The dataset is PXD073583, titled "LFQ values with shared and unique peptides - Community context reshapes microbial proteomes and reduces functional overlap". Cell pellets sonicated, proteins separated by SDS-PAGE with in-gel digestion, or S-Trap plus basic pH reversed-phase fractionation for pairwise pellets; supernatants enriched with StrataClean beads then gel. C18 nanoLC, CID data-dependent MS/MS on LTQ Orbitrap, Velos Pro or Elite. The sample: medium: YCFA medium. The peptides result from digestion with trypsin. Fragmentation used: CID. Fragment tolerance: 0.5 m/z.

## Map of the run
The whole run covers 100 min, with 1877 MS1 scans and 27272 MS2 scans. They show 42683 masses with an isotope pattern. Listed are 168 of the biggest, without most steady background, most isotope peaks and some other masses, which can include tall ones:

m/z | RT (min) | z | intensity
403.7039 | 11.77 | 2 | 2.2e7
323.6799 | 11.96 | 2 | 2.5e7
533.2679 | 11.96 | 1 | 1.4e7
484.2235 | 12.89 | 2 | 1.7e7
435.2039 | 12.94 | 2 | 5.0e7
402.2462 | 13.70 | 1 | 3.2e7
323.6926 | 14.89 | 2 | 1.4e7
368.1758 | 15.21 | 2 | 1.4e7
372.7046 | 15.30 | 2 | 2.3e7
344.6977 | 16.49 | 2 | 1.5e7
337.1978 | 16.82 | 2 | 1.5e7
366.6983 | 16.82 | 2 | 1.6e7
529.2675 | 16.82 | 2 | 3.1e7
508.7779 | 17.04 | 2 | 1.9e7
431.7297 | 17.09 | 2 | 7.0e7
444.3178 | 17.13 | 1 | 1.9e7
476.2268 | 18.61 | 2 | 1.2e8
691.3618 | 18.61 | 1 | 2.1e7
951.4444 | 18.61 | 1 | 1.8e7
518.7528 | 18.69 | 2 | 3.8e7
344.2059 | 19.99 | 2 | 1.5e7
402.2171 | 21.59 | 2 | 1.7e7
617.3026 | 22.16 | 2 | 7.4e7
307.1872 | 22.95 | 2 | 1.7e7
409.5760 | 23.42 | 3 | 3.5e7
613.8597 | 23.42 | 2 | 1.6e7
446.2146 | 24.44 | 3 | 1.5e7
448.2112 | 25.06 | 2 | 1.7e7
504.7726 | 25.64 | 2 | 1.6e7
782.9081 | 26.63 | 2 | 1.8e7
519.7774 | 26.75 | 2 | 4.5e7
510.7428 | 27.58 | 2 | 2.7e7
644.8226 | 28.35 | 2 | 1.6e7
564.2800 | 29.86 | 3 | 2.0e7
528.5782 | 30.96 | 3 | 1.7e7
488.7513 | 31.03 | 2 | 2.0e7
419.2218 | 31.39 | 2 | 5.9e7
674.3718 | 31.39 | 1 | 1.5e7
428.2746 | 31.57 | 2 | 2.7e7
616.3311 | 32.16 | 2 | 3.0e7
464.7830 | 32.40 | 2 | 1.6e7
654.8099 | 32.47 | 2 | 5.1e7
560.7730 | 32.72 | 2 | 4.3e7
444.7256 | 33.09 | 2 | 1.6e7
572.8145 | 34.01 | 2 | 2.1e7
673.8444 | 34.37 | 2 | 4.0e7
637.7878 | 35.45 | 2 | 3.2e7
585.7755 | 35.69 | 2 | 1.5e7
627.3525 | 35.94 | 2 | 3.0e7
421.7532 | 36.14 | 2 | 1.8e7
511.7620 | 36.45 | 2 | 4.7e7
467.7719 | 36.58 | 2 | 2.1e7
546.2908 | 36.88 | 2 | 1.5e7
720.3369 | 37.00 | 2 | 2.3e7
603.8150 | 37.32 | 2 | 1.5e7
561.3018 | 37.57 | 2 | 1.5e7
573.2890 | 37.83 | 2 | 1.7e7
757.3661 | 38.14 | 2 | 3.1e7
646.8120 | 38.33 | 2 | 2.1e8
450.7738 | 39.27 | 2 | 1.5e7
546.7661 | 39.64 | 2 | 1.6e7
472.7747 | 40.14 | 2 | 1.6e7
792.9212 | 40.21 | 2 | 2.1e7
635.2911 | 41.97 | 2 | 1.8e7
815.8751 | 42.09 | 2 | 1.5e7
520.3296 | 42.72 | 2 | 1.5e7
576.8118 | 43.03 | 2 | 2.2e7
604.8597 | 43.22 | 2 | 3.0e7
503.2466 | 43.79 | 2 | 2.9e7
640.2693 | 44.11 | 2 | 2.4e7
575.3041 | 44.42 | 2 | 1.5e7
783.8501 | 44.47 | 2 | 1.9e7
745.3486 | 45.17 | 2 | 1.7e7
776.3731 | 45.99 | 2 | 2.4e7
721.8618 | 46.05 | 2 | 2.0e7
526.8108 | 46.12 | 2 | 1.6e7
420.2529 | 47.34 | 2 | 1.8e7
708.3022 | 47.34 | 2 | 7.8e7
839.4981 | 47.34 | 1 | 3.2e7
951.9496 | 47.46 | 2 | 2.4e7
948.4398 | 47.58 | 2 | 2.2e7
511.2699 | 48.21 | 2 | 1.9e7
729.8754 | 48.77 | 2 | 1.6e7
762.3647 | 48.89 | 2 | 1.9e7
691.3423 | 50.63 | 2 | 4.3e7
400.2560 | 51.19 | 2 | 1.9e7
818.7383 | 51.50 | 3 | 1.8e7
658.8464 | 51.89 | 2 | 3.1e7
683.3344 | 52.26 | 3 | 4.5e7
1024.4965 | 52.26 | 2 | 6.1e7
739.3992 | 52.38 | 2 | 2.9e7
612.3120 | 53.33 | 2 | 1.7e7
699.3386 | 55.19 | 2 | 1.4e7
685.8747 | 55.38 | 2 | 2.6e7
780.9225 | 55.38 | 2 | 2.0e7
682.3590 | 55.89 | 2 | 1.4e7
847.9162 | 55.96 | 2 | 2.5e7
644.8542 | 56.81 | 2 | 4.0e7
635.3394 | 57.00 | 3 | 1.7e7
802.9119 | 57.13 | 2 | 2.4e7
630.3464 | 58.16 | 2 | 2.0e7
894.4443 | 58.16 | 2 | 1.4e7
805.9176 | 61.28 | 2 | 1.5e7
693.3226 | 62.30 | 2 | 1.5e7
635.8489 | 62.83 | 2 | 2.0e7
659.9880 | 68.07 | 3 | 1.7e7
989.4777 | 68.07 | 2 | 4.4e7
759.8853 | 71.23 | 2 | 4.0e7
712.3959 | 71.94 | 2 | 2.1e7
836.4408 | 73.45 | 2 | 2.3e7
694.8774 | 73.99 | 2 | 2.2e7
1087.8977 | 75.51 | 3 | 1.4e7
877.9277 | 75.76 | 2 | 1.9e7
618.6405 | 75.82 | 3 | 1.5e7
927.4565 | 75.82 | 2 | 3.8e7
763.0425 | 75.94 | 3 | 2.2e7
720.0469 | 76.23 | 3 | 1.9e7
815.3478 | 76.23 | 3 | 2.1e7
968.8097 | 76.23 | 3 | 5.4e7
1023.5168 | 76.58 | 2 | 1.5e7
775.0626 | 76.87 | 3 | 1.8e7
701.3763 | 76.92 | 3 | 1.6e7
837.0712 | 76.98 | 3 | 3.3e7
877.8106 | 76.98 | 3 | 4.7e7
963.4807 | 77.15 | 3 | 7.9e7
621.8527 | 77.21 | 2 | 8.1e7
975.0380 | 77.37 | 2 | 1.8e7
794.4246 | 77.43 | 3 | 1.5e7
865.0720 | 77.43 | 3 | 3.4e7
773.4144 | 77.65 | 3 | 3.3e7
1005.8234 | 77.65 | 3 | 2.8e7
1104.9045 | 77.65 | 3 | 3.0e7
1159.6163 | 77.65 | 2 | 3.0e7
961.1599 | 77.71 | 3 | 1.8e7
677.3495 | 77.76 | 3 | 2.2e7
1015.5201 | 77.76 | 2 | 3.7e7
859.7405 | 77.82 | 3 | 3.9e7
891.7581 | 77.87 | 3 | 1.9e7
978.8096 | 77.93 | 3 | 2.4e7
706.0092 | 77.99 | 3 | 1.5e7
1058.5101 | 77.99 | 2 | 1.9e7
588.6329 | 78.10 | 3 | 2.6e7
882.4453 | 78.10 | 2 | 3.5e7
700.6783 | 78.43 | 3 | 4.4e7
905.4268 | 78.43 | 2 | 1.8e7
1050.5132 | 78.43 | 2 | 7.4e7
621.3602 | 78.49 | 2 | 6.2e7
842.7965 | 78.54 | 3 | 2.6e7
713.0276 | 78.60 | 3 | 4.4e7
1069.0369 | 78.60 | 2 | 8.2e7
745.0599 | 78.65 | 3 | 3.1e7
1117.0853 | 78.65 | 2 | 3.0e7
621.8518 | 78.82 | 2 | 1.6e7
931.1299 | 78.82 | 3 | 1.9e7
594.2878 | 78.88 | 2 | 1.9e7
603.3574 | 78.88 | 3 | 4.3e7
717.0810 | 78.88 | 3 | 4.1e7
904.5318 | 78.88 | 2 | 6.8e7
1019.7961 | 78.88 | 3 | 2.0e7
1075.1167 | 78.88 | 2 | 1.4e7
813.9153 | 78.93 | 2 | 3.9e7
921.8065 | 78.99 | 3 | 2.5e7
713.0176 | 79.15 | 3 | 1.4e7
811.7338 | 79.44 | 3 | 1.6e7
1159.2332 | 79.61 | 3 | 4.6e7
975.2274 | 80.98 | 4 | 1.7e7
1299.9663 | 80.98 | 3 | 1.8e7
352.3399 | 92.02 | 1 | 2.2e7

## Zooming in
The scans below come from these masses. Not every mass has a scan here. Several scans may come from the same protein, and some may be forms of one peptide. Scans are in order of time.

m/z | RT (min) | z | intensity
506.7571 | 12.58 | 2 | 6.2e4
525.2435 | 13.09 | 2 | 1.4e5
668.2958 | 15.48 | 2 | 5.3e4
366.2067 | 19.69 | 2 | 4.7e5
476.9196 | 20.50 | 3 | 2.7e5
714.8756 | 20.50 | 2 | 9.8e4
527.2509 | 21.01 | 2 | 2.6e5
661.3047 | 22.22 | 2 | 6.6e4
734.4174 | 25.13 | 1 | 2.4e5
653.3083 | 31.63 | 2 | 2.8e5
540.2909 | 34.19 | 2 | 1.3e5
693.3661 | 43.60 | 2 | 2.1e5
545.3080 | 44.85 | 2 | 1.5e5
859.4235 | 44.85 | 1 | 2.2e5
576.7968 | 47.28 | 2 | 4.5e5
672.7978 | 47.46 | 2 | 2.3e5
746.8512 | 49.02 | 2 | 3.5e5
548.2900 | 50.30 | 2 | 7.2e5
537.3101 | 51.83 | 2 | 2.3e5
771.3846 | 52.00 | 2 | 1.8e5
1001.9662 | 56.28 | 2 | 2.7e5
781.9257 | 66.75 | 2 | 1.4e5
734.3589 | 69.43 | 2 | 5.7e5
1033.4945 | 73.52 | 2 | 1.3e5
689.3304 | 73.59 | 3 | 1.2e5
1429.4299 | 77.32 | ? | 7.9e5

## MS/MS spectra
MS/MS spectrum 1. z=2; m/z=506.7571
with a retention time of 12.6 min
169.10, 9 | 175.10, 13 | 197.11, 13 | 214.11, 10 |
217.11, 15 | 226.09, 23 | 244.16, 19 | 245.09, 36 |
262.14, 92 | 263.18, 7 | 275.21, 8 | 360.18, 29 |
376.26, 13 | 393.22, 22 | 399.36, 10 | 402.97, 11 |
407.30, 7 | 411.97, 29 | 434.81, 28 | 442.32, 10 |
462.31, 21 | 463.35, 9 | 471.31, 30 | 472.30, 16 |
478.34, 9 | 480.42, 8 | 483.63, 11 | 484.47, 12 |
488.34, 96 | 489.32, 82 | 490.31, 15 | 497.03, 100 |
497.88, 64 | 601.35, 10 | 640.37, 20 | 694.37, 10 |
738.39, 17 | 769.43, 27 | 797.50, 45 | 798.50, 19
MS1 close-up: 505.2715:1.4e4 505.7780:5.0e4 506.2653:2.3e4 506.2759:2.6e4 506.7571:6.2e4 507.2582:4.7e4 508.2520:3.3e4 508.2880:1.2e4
Peak labels: 226.09 b3-H2O+ | 244.16 b3+ | 275.21 y2+ | 434.81 y7++ | 478.34 y8++ | 601.35 b6+ | 640.37 y5+ | 738.39 b7+ | 769.43 y6+
Sequence: GSVEEVHQK
Certainty: 0.90

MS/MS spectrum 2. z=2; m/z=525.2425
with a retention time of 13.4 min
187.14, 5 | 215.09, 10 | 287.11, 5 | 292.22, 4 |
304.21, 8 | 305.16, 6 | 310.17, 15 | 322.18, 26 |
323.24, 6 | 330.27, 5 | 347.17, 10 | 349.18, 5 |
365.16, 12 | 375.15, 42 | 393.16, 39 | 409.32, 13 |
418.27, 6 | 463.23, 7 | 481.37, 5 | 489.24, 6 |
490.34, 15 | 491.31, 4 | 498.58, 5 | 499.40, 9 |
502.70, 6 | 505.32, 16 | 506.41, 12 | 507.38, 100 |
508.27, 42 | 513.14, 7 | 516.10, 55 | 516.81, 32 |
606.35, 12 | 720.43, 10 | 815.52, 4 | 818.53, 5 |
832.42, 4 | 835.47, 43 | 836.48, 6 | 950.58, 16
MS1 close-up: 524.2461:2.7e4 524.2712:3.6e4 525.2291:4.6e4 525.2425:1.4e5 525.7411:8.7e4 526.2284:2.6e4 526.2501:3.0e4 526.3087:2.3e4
Peak labels: 187.14 a2+ | 215.09 b2+ | 347.17 y3+ | 409.32 y8-H2O++ | 418.27 y4+ | 505.32 y5+ | 516.10 p-H2O++ | 606.35 y6+ | 720.43 y7+ | 818.53 y8-NH3+ | 832.42 b8+ | 835.47 y8+ | 836.48 y8+ iso1 | 950.58 y9+
Sequence: VDDNTSAEAK
Certainty: 0.99

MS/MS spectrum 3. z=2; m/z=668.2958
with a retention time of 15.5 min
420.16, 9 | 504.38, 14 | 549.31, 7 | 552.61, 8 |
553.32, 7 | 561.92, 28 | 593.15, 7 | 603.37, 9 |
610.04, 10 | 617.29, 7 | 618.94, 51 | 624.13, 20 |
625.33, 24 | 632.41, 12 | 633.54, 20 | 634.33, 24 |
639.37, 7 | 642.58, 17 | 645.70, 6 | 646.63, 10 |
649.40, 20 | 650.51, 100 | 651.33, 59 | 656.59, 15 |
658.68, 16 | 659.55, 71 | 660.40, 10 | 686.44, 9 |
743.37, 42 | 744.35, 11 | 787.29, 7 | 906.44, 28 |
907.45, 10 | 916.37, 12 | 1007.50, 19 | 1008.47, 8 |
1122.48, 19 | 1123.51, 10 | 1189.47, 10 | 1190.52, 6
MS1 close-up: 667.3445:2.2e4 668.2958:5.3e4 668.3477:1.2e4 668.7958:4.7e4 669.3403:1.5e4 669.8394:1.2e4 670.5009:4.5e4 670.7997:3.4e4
Peak labels: 420.16 y4+ | 504.38 y9++ | 549.31 y5+ | 561.92 y10++ | 593.15 b5+ | 618.94 y11++ | 650.51 b6+ | 659.55 p-H2O++ | 686.44 y6+ | 743.37 y7+ | 744.35 y7+ iso1 | 787.29 b7+ | 906.44 y8+ | 907.45 y8+ iso1 | 916.37 b8+ | 1007.50 y9+ | 1008.47 y9+ iso1 | 1122.48 y10+ | 1123.51 y10+ iso1 | 1189.47 b11+ | 1190.52 b11+ iso1
Sequence: VNDTYGHETGDK
Certainty: 0.99

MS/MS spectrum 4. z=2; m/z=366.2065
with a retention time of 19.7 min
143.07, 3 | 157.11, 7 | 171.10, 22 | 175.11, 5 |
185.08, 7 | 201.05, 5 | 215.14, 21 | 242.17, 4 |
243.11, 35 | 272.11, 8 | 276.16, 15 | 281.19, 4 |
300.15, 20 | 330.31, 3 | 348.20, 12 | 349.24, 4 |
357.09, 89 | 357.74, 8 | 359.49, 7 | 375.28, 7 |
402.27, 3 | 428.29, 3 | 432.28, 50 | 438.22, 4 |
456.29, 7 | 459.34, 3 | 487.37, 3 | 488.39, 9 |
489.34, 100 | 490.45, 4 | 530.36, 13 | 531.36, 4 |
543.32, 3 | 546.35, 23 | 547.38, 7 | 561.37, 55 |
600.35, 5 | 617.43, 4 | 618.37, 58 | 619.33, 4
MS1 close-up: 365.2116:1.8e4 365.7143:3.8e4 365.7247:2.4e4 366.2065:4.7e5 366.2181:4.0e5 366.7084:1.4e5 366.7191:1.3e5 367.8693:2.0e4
Peak labels: 175.11 y1+ | 185.08 b2+ | 272.11 a3+ | 300.15 b3+ | 375.28 y3+ | 432.28 y4+ | 530.36 y5-NH3+ | 531.36 y5-NH3+ iso1 | 600.35 y6-H2O+ | 618.37 y6+ | 619.33 y6+ iso1
Sequence: LADGSIR
Certainty: 0.40
Not ruled out: KNGGVEK (0.15); NKGGVEK (0.05)

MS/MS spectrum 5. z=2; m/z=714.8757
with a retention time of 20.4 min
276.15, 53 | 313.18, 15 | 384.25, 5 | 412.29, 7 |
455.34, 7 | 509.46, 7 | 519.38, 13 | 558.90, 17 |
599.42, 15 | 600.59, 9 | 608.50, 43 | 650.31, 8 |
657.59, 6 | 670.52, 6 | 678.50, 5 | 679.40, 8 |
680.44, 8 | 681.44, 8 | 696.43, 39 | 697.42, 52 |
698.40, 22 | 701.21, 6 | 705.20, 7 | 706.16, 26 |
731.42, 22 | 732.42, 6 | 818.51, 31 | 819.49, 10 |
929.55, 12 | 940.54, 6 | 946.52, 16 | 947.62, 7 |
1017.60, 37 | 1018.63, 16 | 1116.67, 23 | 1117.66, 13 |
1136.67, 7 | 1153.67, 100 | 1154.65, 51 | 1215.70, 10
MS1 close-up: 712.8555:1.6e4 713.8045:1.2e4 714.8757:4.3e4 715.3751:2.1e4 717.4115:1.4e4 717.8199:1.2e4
Peak labels: 276.15 y2+ | 313.18 b3+ | 384.25 a4+ | 412.29 b4+ | 455.34 a5+ | 509.46 y9++ | 519.38 y4+ | 558.90 y10++ | 599.42 y11-H2O++ | 608.50 y11++ | 670.52 a7+ | 680.44 b7-H2O+ | 706.16 p-H2O++ | 731.42 y6+ | 732.42 y6+ iso1 | 818.51 y7+ | 819.49 y7+ iso1 | 929.55 y8-NH3+ | 946.52 y8+ | 947.62 y8+ iso1 | 1017.60 y9+ | 1018.63 y9+ iso1 | 1116.67 y10+ | 1117.66 y10+ iso1 | 1136.67 b11-NH3+ | 1153.67 b11+ | 1154.65 b11+ iso1 | 1215.70 y11+
Sequence: NVVVAQSPDKDTR
Certainty: 0.99

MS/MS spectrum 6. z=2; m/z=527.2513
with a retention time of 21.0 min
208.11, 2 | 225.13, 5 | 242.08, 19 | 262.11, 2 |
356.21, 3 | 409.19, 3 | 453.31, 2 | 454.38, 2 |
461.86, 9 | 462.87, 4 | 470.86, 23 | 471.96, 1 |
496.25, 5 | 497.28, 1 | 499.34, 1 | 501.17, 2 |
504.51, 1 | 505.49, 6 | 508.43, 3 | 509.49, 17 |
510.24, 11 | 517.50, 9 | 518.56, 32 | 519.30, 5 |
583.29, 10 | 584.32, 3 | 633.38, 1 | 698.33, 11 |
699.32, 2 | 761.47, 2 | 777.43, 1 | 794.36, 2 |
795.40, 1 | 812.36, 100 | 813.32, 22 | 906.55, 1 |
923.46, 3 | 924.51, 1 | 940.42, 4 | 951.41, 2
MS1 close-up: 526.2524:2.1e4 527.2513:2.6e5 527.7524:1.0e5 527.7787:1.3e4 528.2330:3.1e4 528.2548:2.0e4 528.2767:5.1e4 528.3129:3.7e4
Peak labels: 225.13 b2-NH3+ | 242.08 b2+ | 262.11 y2+ | 356.21 b3+ | 409.19 y3+ | 453.31 b4-H2O+ | 461.86 y8-H2O++ | 470.86 y8++ | 496.25 y4+ | 497.28 y4+ iso1 | 518.56 p-H2O++ | 583.29 y5+ | 584.32 y5+ iso1 | 698.33 y6+ | 699.32 y6+ iso1 | 794.36 y7-H2O+ | 812.36 y7+ | 813.32 y7+ iso1 | 923.46 y8-NH3+ | 924.51 y8-NH3+ iso1 | 940.42 y8+
Sequence: IQNDSSFSR
Certainty: 0.99

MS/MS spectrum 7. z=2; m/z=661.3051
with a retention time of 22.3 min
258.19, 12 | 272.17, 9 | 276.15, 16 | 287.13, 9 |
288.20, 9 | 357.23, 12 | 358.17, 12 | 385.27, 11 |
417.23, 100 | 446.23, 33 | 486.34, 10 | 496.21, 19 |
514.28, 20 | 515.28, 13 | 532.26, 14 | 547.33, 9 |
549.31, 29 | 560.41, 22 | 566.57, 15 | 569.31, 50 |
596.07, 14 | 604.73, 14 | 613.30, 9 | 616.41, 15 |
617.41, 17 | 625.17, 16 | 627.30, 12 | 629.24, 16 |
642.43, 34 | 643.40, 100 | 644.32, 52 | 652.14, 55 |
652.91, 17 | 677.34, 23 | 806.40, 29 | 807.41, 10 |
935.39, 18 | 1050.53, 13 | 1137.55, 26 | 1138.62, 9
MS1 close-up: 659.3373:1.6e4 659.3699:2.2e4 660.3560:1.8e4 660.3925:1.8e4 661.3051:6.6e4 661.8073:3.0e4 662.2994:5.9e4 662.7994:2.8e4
Peak labels: 272.17 b3+ | 288.20 y2+ | 417.23 y3-H2O+ | 532.26 y4-NH3+ | 549.31 y4+ | 560.41 y9-H2O++ | 569.31 y9++ | 604.73 y10++ | 627.30 b6-H2O+ | 652.14 p-H2O++ | 677.34 y5+ | 806.40 y6+ | 807.41 y6+ iso1 | 935.39 y7+ | 1050.53 y8+ | 1137.55 y9+ | 1138.62 y9+ iso1
Sequence: IASDEEQNM[+15.9949]IR
Certainty: 0.99

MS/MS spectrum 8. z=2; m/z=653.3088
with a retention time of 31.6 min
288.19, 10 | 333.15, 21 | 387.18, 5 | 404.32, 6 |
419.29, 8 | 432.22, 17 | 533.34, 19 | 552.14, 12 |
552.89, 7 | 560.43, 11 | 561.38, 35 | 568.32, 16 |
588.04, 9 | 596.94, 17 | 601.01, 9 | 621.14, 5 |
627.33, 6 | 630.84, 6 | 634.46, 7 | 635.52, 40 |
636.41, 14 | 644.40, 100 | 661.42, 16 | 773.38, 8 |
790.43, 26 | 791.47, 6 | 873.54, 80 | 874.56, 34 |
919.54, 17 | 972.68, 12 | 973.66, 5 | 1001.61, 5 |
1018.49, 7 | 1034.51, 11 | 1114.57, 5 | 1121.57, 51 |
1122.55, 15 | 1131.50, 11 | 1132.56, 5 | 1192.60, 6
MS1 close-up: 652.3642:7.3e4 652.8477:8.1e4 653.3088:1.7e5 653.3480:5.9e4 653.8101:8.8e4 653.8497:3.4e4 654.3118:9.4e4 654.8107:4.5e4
Against scan 7, this peptide measures about 15.99 Da lighter. Shared peaks include that scan's y2+. Shifted by that mass: scan 7's y4+ to 533.34, y5+ to 661.42, y6+ to 790.43, y7+ to 919.54, y8+ to 1034.51.
Peak labels: 288.19 y2+ | 387.18 b4+ | 419.29 y3+ | 533.34 y4+ | 561.38 y9++ | 588.04 y10-H2O++ | 596.94 y10++ | 627.33 b6-H2O+ | 644.40 p-H2O++ | 661.42 y5+ | 773.38 b7+ | 790.43 y6+ | 791.47 y6+ iso1 | 919.54 y7+ | 1018.49 b9+ | 1034.51 y8+ | 1114.57 b10-NH3+ | 1121.57 y9+ | 1122.55 y9+ iso1 | 1131.50 b10+ | 1132.56 b10+ iso1 | 1192.60 y10+
Sequence: IASDEEQNMIR
Certainty: 0.99

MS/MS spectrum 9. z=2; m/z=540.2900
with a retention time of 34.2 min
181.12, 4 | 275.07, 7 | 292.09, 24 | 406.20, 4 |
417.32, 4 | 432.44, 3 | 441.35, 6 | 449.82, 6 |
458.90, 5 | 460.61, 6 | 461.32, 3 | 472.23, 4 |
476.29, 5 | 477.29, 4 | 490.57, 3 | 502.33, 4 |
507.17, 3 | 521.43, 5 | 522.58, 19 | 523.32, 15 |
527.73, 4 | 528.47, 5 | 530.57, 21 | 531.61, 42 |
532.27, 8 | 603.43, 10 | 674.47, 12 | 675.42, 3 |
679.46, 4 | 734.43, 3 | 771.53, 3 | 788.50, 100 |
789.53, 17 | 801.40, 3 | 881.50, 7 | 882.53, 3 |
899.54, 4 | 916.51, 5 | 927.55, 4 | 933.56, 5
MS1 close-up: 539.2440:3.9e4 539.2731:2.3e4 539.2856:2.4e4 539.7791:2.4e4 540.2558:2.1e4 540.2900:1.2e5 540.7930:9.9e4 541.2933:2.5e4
Peak labels: 275.07 b2-NH3+ | 292.09 b2+ | 406.20 b3+ | 458.90 y8++ | 477.29 b4+ | 502.33 y4+ | 531.61 p-H2O++ | 603.43 y5+ | 674.47 y6+ | 675.42 y6+ iso1 | 771.53 y7-NH3+ | 788.50 y7+ | 789.53 y7+ iso1 | 899.54 y8-NH3+ | 933.56 b8+
Sequence: YQNATELIK
Certainty: 0.99

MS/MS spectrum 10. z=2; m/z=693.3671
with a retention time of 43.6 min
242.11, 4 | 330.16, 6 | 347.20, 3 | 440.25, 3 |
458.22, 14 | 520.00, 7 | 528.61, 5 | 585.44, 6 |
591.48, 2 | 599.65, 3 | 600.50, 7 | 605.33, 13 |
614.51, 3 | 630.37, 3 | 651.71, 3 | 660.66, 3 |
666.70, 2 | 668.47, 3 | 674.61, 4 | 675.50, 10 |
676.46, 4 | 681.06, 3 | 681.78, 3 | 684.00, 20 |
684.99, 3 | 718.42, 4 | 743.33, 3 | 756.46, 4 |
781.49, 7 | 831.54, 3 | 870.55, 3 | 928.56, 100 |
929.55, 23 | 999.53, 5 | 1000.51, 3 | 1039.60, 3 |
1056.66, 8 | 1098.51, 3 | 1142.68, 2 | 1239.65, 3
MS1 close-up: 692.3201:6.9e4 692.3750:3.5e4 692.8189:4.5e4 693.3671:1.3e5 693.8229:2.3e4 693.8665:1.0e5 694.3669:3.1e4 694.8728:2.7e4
Peak labels: 330.16 b3+ | 440.25 b4-H2O+ | 458.22 b4+ | 585.44 y11++ | 605.33 y6+ | 668.47 b6+ | 684.00 p-H2O++ | 718.42 y7+ | 781.49 b7+ | 831.54 y8+ | 928.56 y9+ | 929.55 y9+ iso1 | 1056.66 y10+ | 1239.65 b12+
Sequence: TDIQPLINDGATK
Certainty: 0.99

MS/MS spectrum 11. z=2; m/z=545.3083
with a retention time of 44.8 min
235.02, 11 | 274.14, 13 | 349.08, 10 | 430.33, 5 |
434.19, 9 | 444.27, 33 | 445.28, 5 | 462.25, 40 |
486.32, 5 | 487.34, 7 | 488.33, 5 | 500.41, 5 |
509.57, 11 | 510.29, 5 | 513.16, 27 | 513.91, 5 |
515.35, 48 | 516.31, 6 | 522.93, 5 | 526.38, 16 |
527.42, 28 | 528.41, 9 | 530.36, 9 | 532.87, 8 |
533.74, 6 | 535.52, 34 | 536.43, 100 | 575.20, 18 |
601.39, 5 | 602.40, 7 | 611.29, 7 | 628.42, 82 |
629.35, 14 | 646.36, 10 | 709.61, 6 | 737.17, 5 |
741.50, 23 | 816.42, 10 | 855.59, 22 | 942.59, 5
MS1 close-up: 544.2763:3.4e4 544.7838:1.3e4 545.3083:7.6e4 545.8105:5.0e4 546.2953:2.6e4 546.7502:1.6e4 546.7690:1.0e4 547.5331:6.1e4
Peak labels: 235.02 b2+ | 274.14 y2+ | 349.08 b3+ | 434.19 a4+ | 444.27 y4+ | 462.25 b4+ | 515.35 y5+ | 516.31 y5+ iso1 | 536.43 p-H2O++ | 575.20 b5+ | 611.29 y6-NH3+ | 628.42 y6+ | 629.35 y6+ iso1 | 646.36 b6+ | 741.50 y7+ | 816.42 b8+ | 855.59 y8+ | 942.59 y9+
Sequence: M[+15.9949]SNIIAGIVR
Certainty: 0.99

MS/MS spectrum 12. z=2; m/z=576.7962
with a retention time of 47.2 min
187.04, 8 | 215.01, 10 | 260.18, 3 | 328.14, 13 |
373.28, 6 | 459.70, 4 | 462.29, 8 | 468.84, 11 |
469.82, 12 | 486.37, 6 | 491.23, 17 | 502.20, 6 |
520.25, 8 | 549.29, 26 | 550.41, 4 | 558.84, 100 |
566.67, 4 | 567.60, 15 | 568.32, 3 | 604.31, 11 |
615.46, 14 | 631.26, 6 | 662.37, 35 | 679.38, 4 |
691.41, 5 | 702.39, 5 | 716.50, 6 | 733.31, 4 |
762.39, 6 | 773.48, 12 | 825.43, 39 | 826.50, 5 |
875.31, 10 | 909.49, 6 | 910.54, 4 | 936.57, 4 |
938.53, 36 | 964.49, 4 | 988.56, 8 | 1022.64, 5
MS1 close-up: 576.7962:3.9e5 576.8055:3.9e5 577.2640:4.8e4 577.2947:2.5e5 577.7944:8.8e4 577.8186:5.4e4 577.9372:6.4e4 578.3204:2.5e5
Peak labels: 215.01 b2+ | 328.14 b3+ | 462.29 y4+ | 469.82 y8++ | 491.23 b4+ | 549.29 y5+ | 550.41 y5+ iso1 | 567.60 p-H2O++ | 604.31 b5+ | 662.37 y6+ | 691.41 b6+ | 825.43 y7+ | 826.50 y7+ iso1 | 938.53 y8+ | 988.56 b9-H2O+
Sequence: DVLYISEEGK
Certainty: 0.90

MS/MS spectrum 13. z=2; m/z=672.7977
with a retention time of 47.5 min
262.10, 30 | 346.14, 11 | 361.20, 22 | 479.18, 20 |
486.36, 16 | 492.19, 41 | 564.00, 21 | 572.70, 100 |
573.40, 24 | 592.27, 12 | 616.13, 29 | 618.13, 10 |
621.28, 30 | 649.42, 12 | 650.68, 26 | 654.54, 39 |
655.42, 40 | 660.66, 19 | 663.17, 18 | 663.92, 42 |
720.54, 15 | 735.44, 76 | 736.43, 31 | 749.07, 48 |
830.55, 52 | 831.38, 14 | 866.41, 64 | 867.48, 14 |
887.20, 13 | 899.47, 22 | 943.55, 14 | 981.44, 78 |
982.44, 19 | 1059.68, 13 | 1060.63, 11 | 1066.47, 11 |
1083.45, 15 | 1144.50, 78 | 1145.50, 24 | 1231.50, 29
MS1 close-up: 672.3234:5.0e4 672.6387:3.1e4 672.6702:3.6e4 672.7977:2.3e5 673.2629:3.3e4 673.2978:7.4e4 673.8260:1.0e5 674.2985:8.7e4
Peak labels: 262.10 y2+ | 346.14 b3-H2O+ | 361.20 y3+ | 479.18 b4+ | 492.19 y4+ | 572.70 y9++ | 592.27 b5-H2O+ | 621.28 y5+ | 663.92 p-H2O++ | 735.44 y6+ | 736.43 y6+ iso1 | 866.41 y7+ | 867.48 y7+ iso1 | 981.44 y8+ | 982.44 y8+ iso1 | 1066.47 b9-NH3+ | 1083.45 b9+ | 1144.50 y9+ | 1145.50 y9+ iso1 | 1231.50 y10+
Sequence: ISYDMNEMVSR
Certainty: 0.99

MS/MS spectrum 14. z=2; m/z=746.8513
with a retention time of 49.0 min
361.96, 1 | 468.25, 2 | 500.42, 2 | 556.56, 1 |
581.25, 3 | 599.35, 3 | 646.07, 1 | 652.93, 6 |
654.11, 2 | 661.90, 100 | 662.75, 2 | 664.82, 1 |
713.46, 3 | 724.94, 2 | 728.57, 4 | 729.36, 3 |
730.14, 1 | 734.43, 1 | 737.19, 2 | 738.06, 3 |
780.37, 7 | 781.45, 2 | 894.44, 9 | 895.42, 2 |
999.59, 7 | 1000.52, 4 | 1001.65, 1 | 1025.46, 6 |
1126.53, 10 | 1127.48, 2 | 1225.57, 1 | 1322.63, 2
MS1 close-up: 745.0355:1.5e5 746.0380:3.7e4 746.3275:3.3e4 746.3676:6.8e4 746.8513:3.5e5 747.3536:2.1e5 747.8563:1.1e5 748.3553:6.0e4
Peak labels: 581.25 b6-H2O+ | 599.35 b6+ | 652.93 y11-H2O++ | 661.90 y11++ | 713.46 b7+ | 738.06 p-H2O++ | 780.37 y6+ | 781.45 y6+ iso1 | 894.44 y7+ | 895.42 y7+ iso1 | 1025.46 y8+ | 1126.53 y9+ | 1127.48 y9+ iso1
Sequence: GLPVTMNPYDEEK
Certainty: 0.99

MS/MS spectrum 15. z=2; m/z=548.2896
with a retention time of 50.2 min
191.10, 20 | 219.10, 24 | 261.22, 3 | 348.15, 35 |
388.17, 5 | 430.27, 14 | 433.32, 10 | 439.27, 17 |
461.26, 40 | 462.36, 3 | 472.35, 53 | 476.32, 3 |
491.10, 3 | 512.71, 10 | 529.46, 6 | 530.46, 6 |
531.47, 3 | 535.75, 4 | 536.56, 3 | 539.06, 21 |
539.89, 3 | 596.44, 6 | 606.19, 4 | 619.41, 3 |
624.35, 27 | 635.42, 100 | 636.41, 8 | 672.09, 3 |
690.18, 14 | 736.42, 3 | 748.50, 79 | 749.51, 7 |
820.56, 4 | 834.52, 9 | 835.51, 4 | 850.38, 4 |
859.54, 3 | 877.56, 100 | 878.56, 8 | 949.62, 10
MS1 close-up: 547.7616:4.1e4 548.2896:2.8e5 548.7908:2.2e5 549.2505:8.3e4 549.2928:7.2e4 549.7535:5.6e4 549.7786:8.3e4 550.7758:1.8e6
Peak labels: 191.10 a2+ | 219.10 b2+ | 348.15 b3+ | 430.27 y7-H2O++ | 433.32 a4+ | 439.27 y7++ | 461.26 b4+ | 462.36 b4+ iso1 | 472.35 y4+ | 512.71 y8++ | 596.44 a5+ | 624.35 b5+ | 635.42 y5+ | 636.41 y5+ iso1 | 748.50 y6+ | 749.51 y6+ iso1 | 850.38 b7+ | 859.54 y7-H2O+ | 877.56 y7+ | 878.56 y7+ iso1 | 949.62 b8+
Sequence: AFEIYPEVK
Certainty: 0.99

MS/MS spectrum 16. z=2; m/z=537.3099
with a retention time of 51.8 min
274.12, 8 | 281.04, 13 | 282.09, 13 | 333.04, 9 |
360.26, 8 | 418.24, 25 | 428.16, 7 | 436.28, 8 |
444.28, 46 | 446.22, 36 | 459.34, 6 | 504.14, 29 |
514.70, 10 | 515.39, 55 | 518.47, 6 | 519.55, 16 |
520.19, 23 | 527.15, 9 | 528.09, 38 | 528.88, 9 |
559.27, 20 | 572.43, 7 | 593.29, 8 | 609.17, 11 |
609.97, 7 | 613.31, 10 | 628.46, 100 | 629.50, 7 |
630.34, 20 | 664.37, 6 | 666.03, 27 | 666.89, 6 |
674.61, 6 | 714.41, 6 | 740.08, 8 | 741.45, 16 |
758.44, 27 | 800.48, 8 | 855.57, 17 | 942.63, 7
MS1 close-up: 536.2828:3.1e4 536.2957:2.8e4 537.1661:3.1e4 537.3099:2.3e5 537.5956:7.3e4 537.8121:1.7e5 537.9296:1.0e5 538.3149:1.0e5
Relative to scan 11, the neutral mass is about 16.00 Da lighter. Shared peaks include scan 11's y2+, y4+, y5+, y6+, y7+, y8+ and y9+. Shifted by that mass: scan 11's b3+ to 333.04, b4+ to 446.22, b5+ to 559.27, b6+ to 630.34, b8+ to 800.48.
Peak labels: 274.12 y2+ | 333.04 b3+ | 418.24 a4+ | 428.16 b4-H2O+ | 444.28 y4+ | 446.22 b4+ | 515.39 y5+ | 528.09 p-H2O++ | 559.27 b5+ | 613.31 b6-NH3+ | 628.46 y6+ | 629.50 y6+ iso1 | 630.34 b6+ | 741.45 y7+ | 800.48 b8+ | 855.57 y8+ | 942.63 y9+
Sequence: MSNIIAGIVR
Certainty: 0.99

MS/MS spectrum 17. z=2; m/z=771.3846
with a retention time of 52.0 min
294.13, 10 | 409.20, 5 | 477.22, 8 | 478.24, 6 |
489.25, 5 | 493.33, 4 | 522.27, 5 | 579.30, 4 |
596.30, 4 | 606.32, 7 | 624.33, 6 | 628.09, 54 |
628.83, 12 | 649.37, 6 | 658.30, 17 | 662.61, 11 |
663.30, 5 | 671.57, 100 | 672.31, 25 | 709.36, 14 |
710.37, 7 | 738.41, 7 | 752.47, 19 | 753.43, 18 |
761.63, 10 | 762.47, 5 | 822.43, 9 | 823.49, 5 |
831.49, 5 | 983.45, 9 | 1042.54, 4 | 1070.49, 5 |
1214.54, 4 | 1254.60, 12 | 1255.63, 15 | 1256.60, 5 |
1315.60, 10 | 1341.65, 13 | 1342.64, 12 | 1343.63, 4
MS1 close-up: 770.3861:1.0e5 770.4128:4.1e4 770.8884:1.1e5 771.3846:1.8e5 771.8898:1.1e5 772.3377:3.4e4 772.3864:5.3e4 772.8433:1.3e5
Peak labels: 579.30 y11++ | 649.37 y13-H2O++ | 658.30 y13++ | 738.41 y6+ | 983.45 y9+ | 1070.49 y10+ | 1214.54 y12+ | 1315.60 y13+
Sequence: IITGSSGGMFLTDSR
Certainty: 0.90

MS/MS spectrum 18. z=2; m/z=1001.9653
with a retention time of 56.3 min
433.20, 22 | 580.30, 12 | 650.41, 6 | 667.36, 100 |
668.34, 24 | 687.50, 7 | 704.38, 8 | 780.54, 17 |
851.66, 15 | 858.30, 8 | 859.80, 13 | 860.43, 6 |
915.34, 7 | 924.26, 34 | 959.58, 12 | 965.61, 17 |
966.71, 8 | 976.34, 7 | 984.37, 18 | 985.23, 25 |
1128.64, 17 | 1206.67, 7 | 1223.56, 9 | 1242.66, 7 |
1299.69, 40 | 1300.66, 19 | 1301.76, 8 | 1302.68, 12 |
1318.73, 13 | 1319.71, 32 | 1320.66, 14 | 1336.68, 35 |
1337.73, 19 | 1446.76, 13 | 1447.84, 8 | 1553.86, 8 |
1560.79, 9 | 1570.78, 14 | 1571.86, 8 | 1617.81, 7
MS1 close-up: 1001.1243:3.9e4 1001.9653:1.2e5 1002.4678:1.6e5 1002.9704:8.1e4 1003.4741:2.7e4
Peak labels: 433.20 y4+ | 580.30 y5+ | 667.36 y6+ | 668.34 y6+ iso1 | 687.50 b7-NH3+ | 704.38 b7+ | 780.54 y7+ | 851.66 y8+ or y16-NH3++ | 924.26 y17++ | 965.61 y9+ | 966.71 y9+ iso1 | 1128.64 y10+ | 1206.67 b12-NH3+ | 1223.56 b12+ | 1242.66 y11+ | 1299.69 y12+ | 1300.66 y12+ iso1 | 1318.73 b13-H2O+ | 1319.71 b13-NH3+ | 1320.66 b13-NH3+ iso1 | 1336.68 b13+ | 1337.73 b13+ iso1 | 1446.76 y13+ | 1447.84 y13+ iso1 | 1553.86 b15-NH3+ | 1560.79 y14+ | 1570.78 b15+ | 1571.86 b15+ iso1 | 1617.81 y15+
Sequence: GVQTGNFGNYNAISFN[+0.9840]GNK
Certainty: 0.70
Not ruled out: GVQTGNFGNYNAISFNGN[+0.9840]K (0.25)

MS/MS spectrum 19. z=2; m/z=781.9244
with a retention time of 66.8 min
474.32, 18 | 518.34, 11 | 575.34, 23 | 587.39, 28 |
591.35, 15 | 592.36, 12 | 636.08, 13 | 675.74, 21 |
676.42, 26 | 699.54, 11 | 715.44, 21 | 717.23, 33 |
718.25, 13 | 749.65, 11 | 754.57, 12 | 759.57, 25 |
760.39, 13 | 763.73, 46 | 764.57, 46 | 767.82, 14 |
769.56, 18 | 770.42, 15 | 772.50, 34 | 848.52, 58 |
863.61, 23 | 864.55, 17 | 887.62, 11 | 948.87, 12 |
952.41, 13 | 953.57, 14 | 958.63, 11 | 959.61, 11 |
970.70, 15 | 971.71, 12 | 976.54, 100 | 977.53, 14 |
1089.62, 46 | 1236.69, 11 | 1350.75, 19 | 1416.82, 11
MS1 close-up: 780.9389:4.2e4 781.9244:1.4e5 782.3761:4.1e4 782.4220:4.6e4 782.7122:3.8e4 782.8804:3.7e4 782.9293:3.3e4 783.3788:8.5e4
Peak labels: 474.32 b4+ | 518.34 y4+ | 575.34 y5+ | 587.39 b5+ | 676.42 y6+ | 715.44 b6+ | 769.56 b7-NH3+ | 772.50 p-H2O++ | 848.52 y8+ | 887.62 b8+ | 976.54 y9+ | 977.53 y9+ iso1 | 1089.62 y10+ | 1236.69 y11+ | 1350.75 y12+ | 1416.82 b13+
Sequence: LVNFIQATTGELEK
Certainty: 0.99

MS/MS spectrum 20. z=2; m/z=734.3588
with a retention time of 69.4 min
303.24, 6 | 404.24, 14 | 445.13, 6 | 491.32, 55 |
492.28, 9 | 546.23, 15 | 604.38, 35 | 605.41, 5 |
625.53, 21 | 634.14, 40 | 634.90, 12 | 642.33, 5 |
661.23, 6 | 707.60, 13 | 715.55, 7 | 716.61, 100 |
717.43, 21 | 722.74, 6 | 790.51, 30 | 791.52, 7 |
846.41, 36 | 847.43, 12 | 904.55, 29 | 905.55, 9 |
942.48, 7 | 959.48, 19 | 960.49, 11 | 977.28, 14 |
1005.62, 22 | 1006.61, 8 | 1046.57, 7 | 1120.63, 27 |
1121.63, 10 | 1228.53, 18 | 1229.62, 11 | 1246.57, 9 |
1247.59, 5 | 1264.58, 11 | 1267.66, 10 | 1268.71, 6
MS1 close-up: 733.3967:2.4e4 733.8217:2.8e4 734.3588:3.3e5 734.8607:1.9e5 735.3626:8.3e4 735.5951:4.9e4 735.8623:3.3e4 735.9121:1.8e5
Peak labels: 303.24 y3+ | 404.24 y4+ | 445.13 b4-H2O+ | 491.32 y5+ | 492.28 y5+ iso1 | 546.23 b5-H2O+ | 604.38 y6+ | 605.41 y6+ iso1 | 625.53 y11-H2O++ | 634.14 y11++ | 661.23 b6-NH3+ | 790.51 y7+ | 791.52 y7+ iso1 | 846.41 b7-H2O+ | 847.43 b7-H2O+ iso1 | 904.55 y8+ | 905.55 y8+ iso1 | 959.48 b8-H2O+ | 1005.62 y9+ | 1006.61 y9+ iso1 | 1046.57 b9-H2O+ | 1120.63 y10+ | 1121.63 y10+ iso1 | 1246.57 b11-H2O+ | 1264.58 b11+ | 1267.66 y11+ | 1268.71 y11+ iso1
Sequence: EAFDTNWLSTVGK
Certainty: 0.99

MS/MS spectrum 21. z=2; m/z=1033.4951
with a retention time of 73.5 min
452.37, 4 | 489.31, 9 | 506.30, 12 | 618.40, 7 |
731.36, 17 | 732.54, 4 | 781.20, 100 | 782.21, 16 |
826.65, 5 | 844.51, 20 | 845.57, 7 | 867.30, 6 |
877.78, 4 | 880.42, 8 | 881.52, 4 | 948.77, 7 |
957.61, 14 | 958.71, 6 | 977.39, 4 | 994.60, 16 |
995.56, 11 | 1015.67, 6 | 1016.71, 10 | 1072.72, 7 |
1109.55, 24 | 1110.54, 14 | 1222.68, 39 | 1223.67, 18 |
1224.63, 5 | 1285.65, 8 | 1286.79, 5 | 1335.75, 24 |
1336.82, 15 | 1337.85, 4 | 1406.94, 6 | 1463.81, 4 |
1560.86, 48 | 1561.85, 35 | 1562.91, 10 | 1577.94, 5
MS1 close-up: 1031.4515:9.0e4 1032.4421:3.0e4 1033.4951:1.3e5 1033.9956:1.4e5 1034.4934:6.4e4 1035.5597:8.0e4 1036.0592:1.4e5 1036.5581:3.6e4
Peak labels: 489.31 y4+ | 506.30 b5+ | 618.40 y5+ | 731.36 b8+ | 781.20 y14++ | 844.51 b9+ | 845.57 b9+ iso1 | 867.30 y16++ | 880.42 y7+ | 881.52 y7+ iso1 | 948.77 y17++ | 957.61 b10+ | 958.71 b10+ iso1 | 994.60 y8+ | 995.56 y8+ iso1 | 1072.72 b11+ | 1109.55 y9+ | 1110.54 y9+ iso1 | 1222.68 y10+ | 1223.67 y10+ iso1 | 1285.65 b13+ | 1286.79 b13+ iso1 | 1335.75 y11+ | 1336.82 y11+ iso1 | 1406.94 y12+ | 1463.81 y13+ | 1560.86 y14+ | 1561.85 y14+ iso1 | 1577.94 b15+
Sequence: LGYGDPGAILDNVYEAQDR
Certainty: 0.99

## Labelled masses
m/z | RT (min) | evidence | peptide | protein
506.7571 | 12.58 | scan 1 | GSVEEVHQK | CoA-substrate-specific enzyme activase, putative (A0A1M5YTH3)
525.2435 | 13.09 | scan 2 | VDDNTSAEAK | non-specific serine/threonine protein kinase (A0A1M6EYB3)
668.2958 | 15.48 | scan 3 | VNDTYGHETGDK | Diguanylate cyclase (GGDEF) domain-containing protein (A0A1M5YTF1)
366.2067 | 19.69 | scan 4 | LADGSIR (only a guess) | -
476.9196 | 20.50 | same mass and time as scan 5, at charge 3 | NVVVAQSPDKDTR | non-specific serine/threonine protein kinase (A0A1M6EYB3)
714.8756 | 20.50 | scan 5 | NVVVAQSPDKDTR | non-specific serine/threonine protein kinase (A0A1M6EYB3)
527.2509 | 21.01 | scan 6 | IQNDSSFSR | Diguanylate cyclase (GGDEF) domain-containing protein (A0A1M5YTF1)
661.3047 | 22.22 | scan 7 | IASDEEQNM[+15.9949]IR | non-specific serine/threonine protein kinase (A0A1M6EYB3)
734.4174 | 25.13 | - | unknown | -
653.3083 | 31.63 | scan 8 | IASDEEQNMIR | non-specific serine/threonine protein kinase (A0A1M6EYB3)
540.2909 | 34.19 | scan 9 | YQNATELIK | non-specific serine/threonine protein kinase (A0A1M6EYB3)
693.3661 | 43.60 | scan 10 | TDIQPLINDGATK | CoA-substrate-specific enzyme activase, putative (A0A1M5YTH3)
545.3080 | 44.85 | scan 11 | M[+15.9949]SNIIAGIVR | dTDP-4-amino-4,6-dideoxygalactose transaminase (A0A1M5XVH6)
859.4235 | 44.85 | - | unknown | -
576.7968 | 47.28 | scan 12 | DVLYISEEGK | dTDP-4-amino-4,6-dideoxygalactose transaminase (A0A1M5XVH6)
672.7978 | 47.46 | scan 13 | ISYDMNEMVSR | CoA-substrate-specific enzyme activase, putative (A0A1M5YTH3)
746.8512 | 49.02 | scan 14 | GLPVTMNPYDEEK | dTDP-4-amino-4,6-dideoxygalactose transaminase (A0A1M5XVH6)
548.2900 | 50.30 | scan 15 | AFEIYPEVK | dTDP-4-amino-4,6-dideoxygalactose transaminase (A0A1M5XVH6)
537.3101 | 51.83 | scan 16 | MSNIIAGIVR | dTDP-4-amino-4,6-dideoxygalactose transaminase (A0A1M5XVH6)
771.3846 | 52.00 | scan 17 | IITGSSGGMFLTDSR | dTDP-4-amino-4,6-dideoxygalactose transaminase (A0A1M5XVH6)
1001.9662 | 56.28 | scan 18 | GVQTGNFGNYNAISFN[+0.9840]GNK (site uncertain) | dTDP-4-amino-4,6-dideoxygalactose transaminase (A0A1M5XVH6)
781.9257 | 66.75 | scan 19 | LVNFIQATTGELEK | Diguanylate cyclase (GGDEF) domain-containing protein (A0A1M5YTF1)
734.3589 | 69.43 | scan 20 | EAFDTNWLSTVGK | dTDP-4-amino-4,6-dideoxygalactose transaminase (A0A1M5XVH6)
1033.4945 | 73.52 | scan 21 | LGYGDPGAILDNVYEAQDR | Diguanylate cyclase (GGDEF) domain-containing protein (A0A1M5YTF1)
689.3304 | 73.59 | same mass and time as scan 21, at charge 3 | LGYGDPGAILDNVYEAQDR | Diguanylate cyclase (GGDEF) domain-containing protein (A0A1M5YTF1)
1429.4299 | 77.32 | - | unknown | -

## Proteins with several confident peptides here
- Scans 1, 10 and 13: 3 peptides of CoA-substrate-specific enzyme activase, putative (SAMN02745229_01675, A0A1M5YTH3, Butyrivibrio fibrisolvens). These scans cover residues 172-184, 263-273 and 1169-1177 of its 1432 residues.
- Scans 2, 5, 7, 8 and 9: 4 peptides of non-specific serine/threonine protein kinase (SAMN02745229_03813, A0A1M6EYB3, Butyrivibrio fibrisolvens). These scans cover residues 256-264, 291-301 and 466-488 of its 682 residues.
- Scans 3, 6, 19 and 21: 4 peptides of Diguanylate cyclase (GGDEF) domain-containing protein (SAMN02745229_01672, A0A1M5YTF1, Butyrivibrio fibrisolvens). These scans cover residues 236-244, 287-305, 402-415 and 469-480 of its 586 residues.
- Scans 11, 12, 14, 15, 16, 17, 18 and 20: 7 peptides of dTDP-4-amino-4,6-dideoxygalactose transaminase (SAMN02745229_01351, A0A1M5XVH6, Butyrivibrio fibrisolvens). These scans cover residues 32-44, 140-148, 190-223, 254-263, 289-301 and 327-336 of its 429 residues.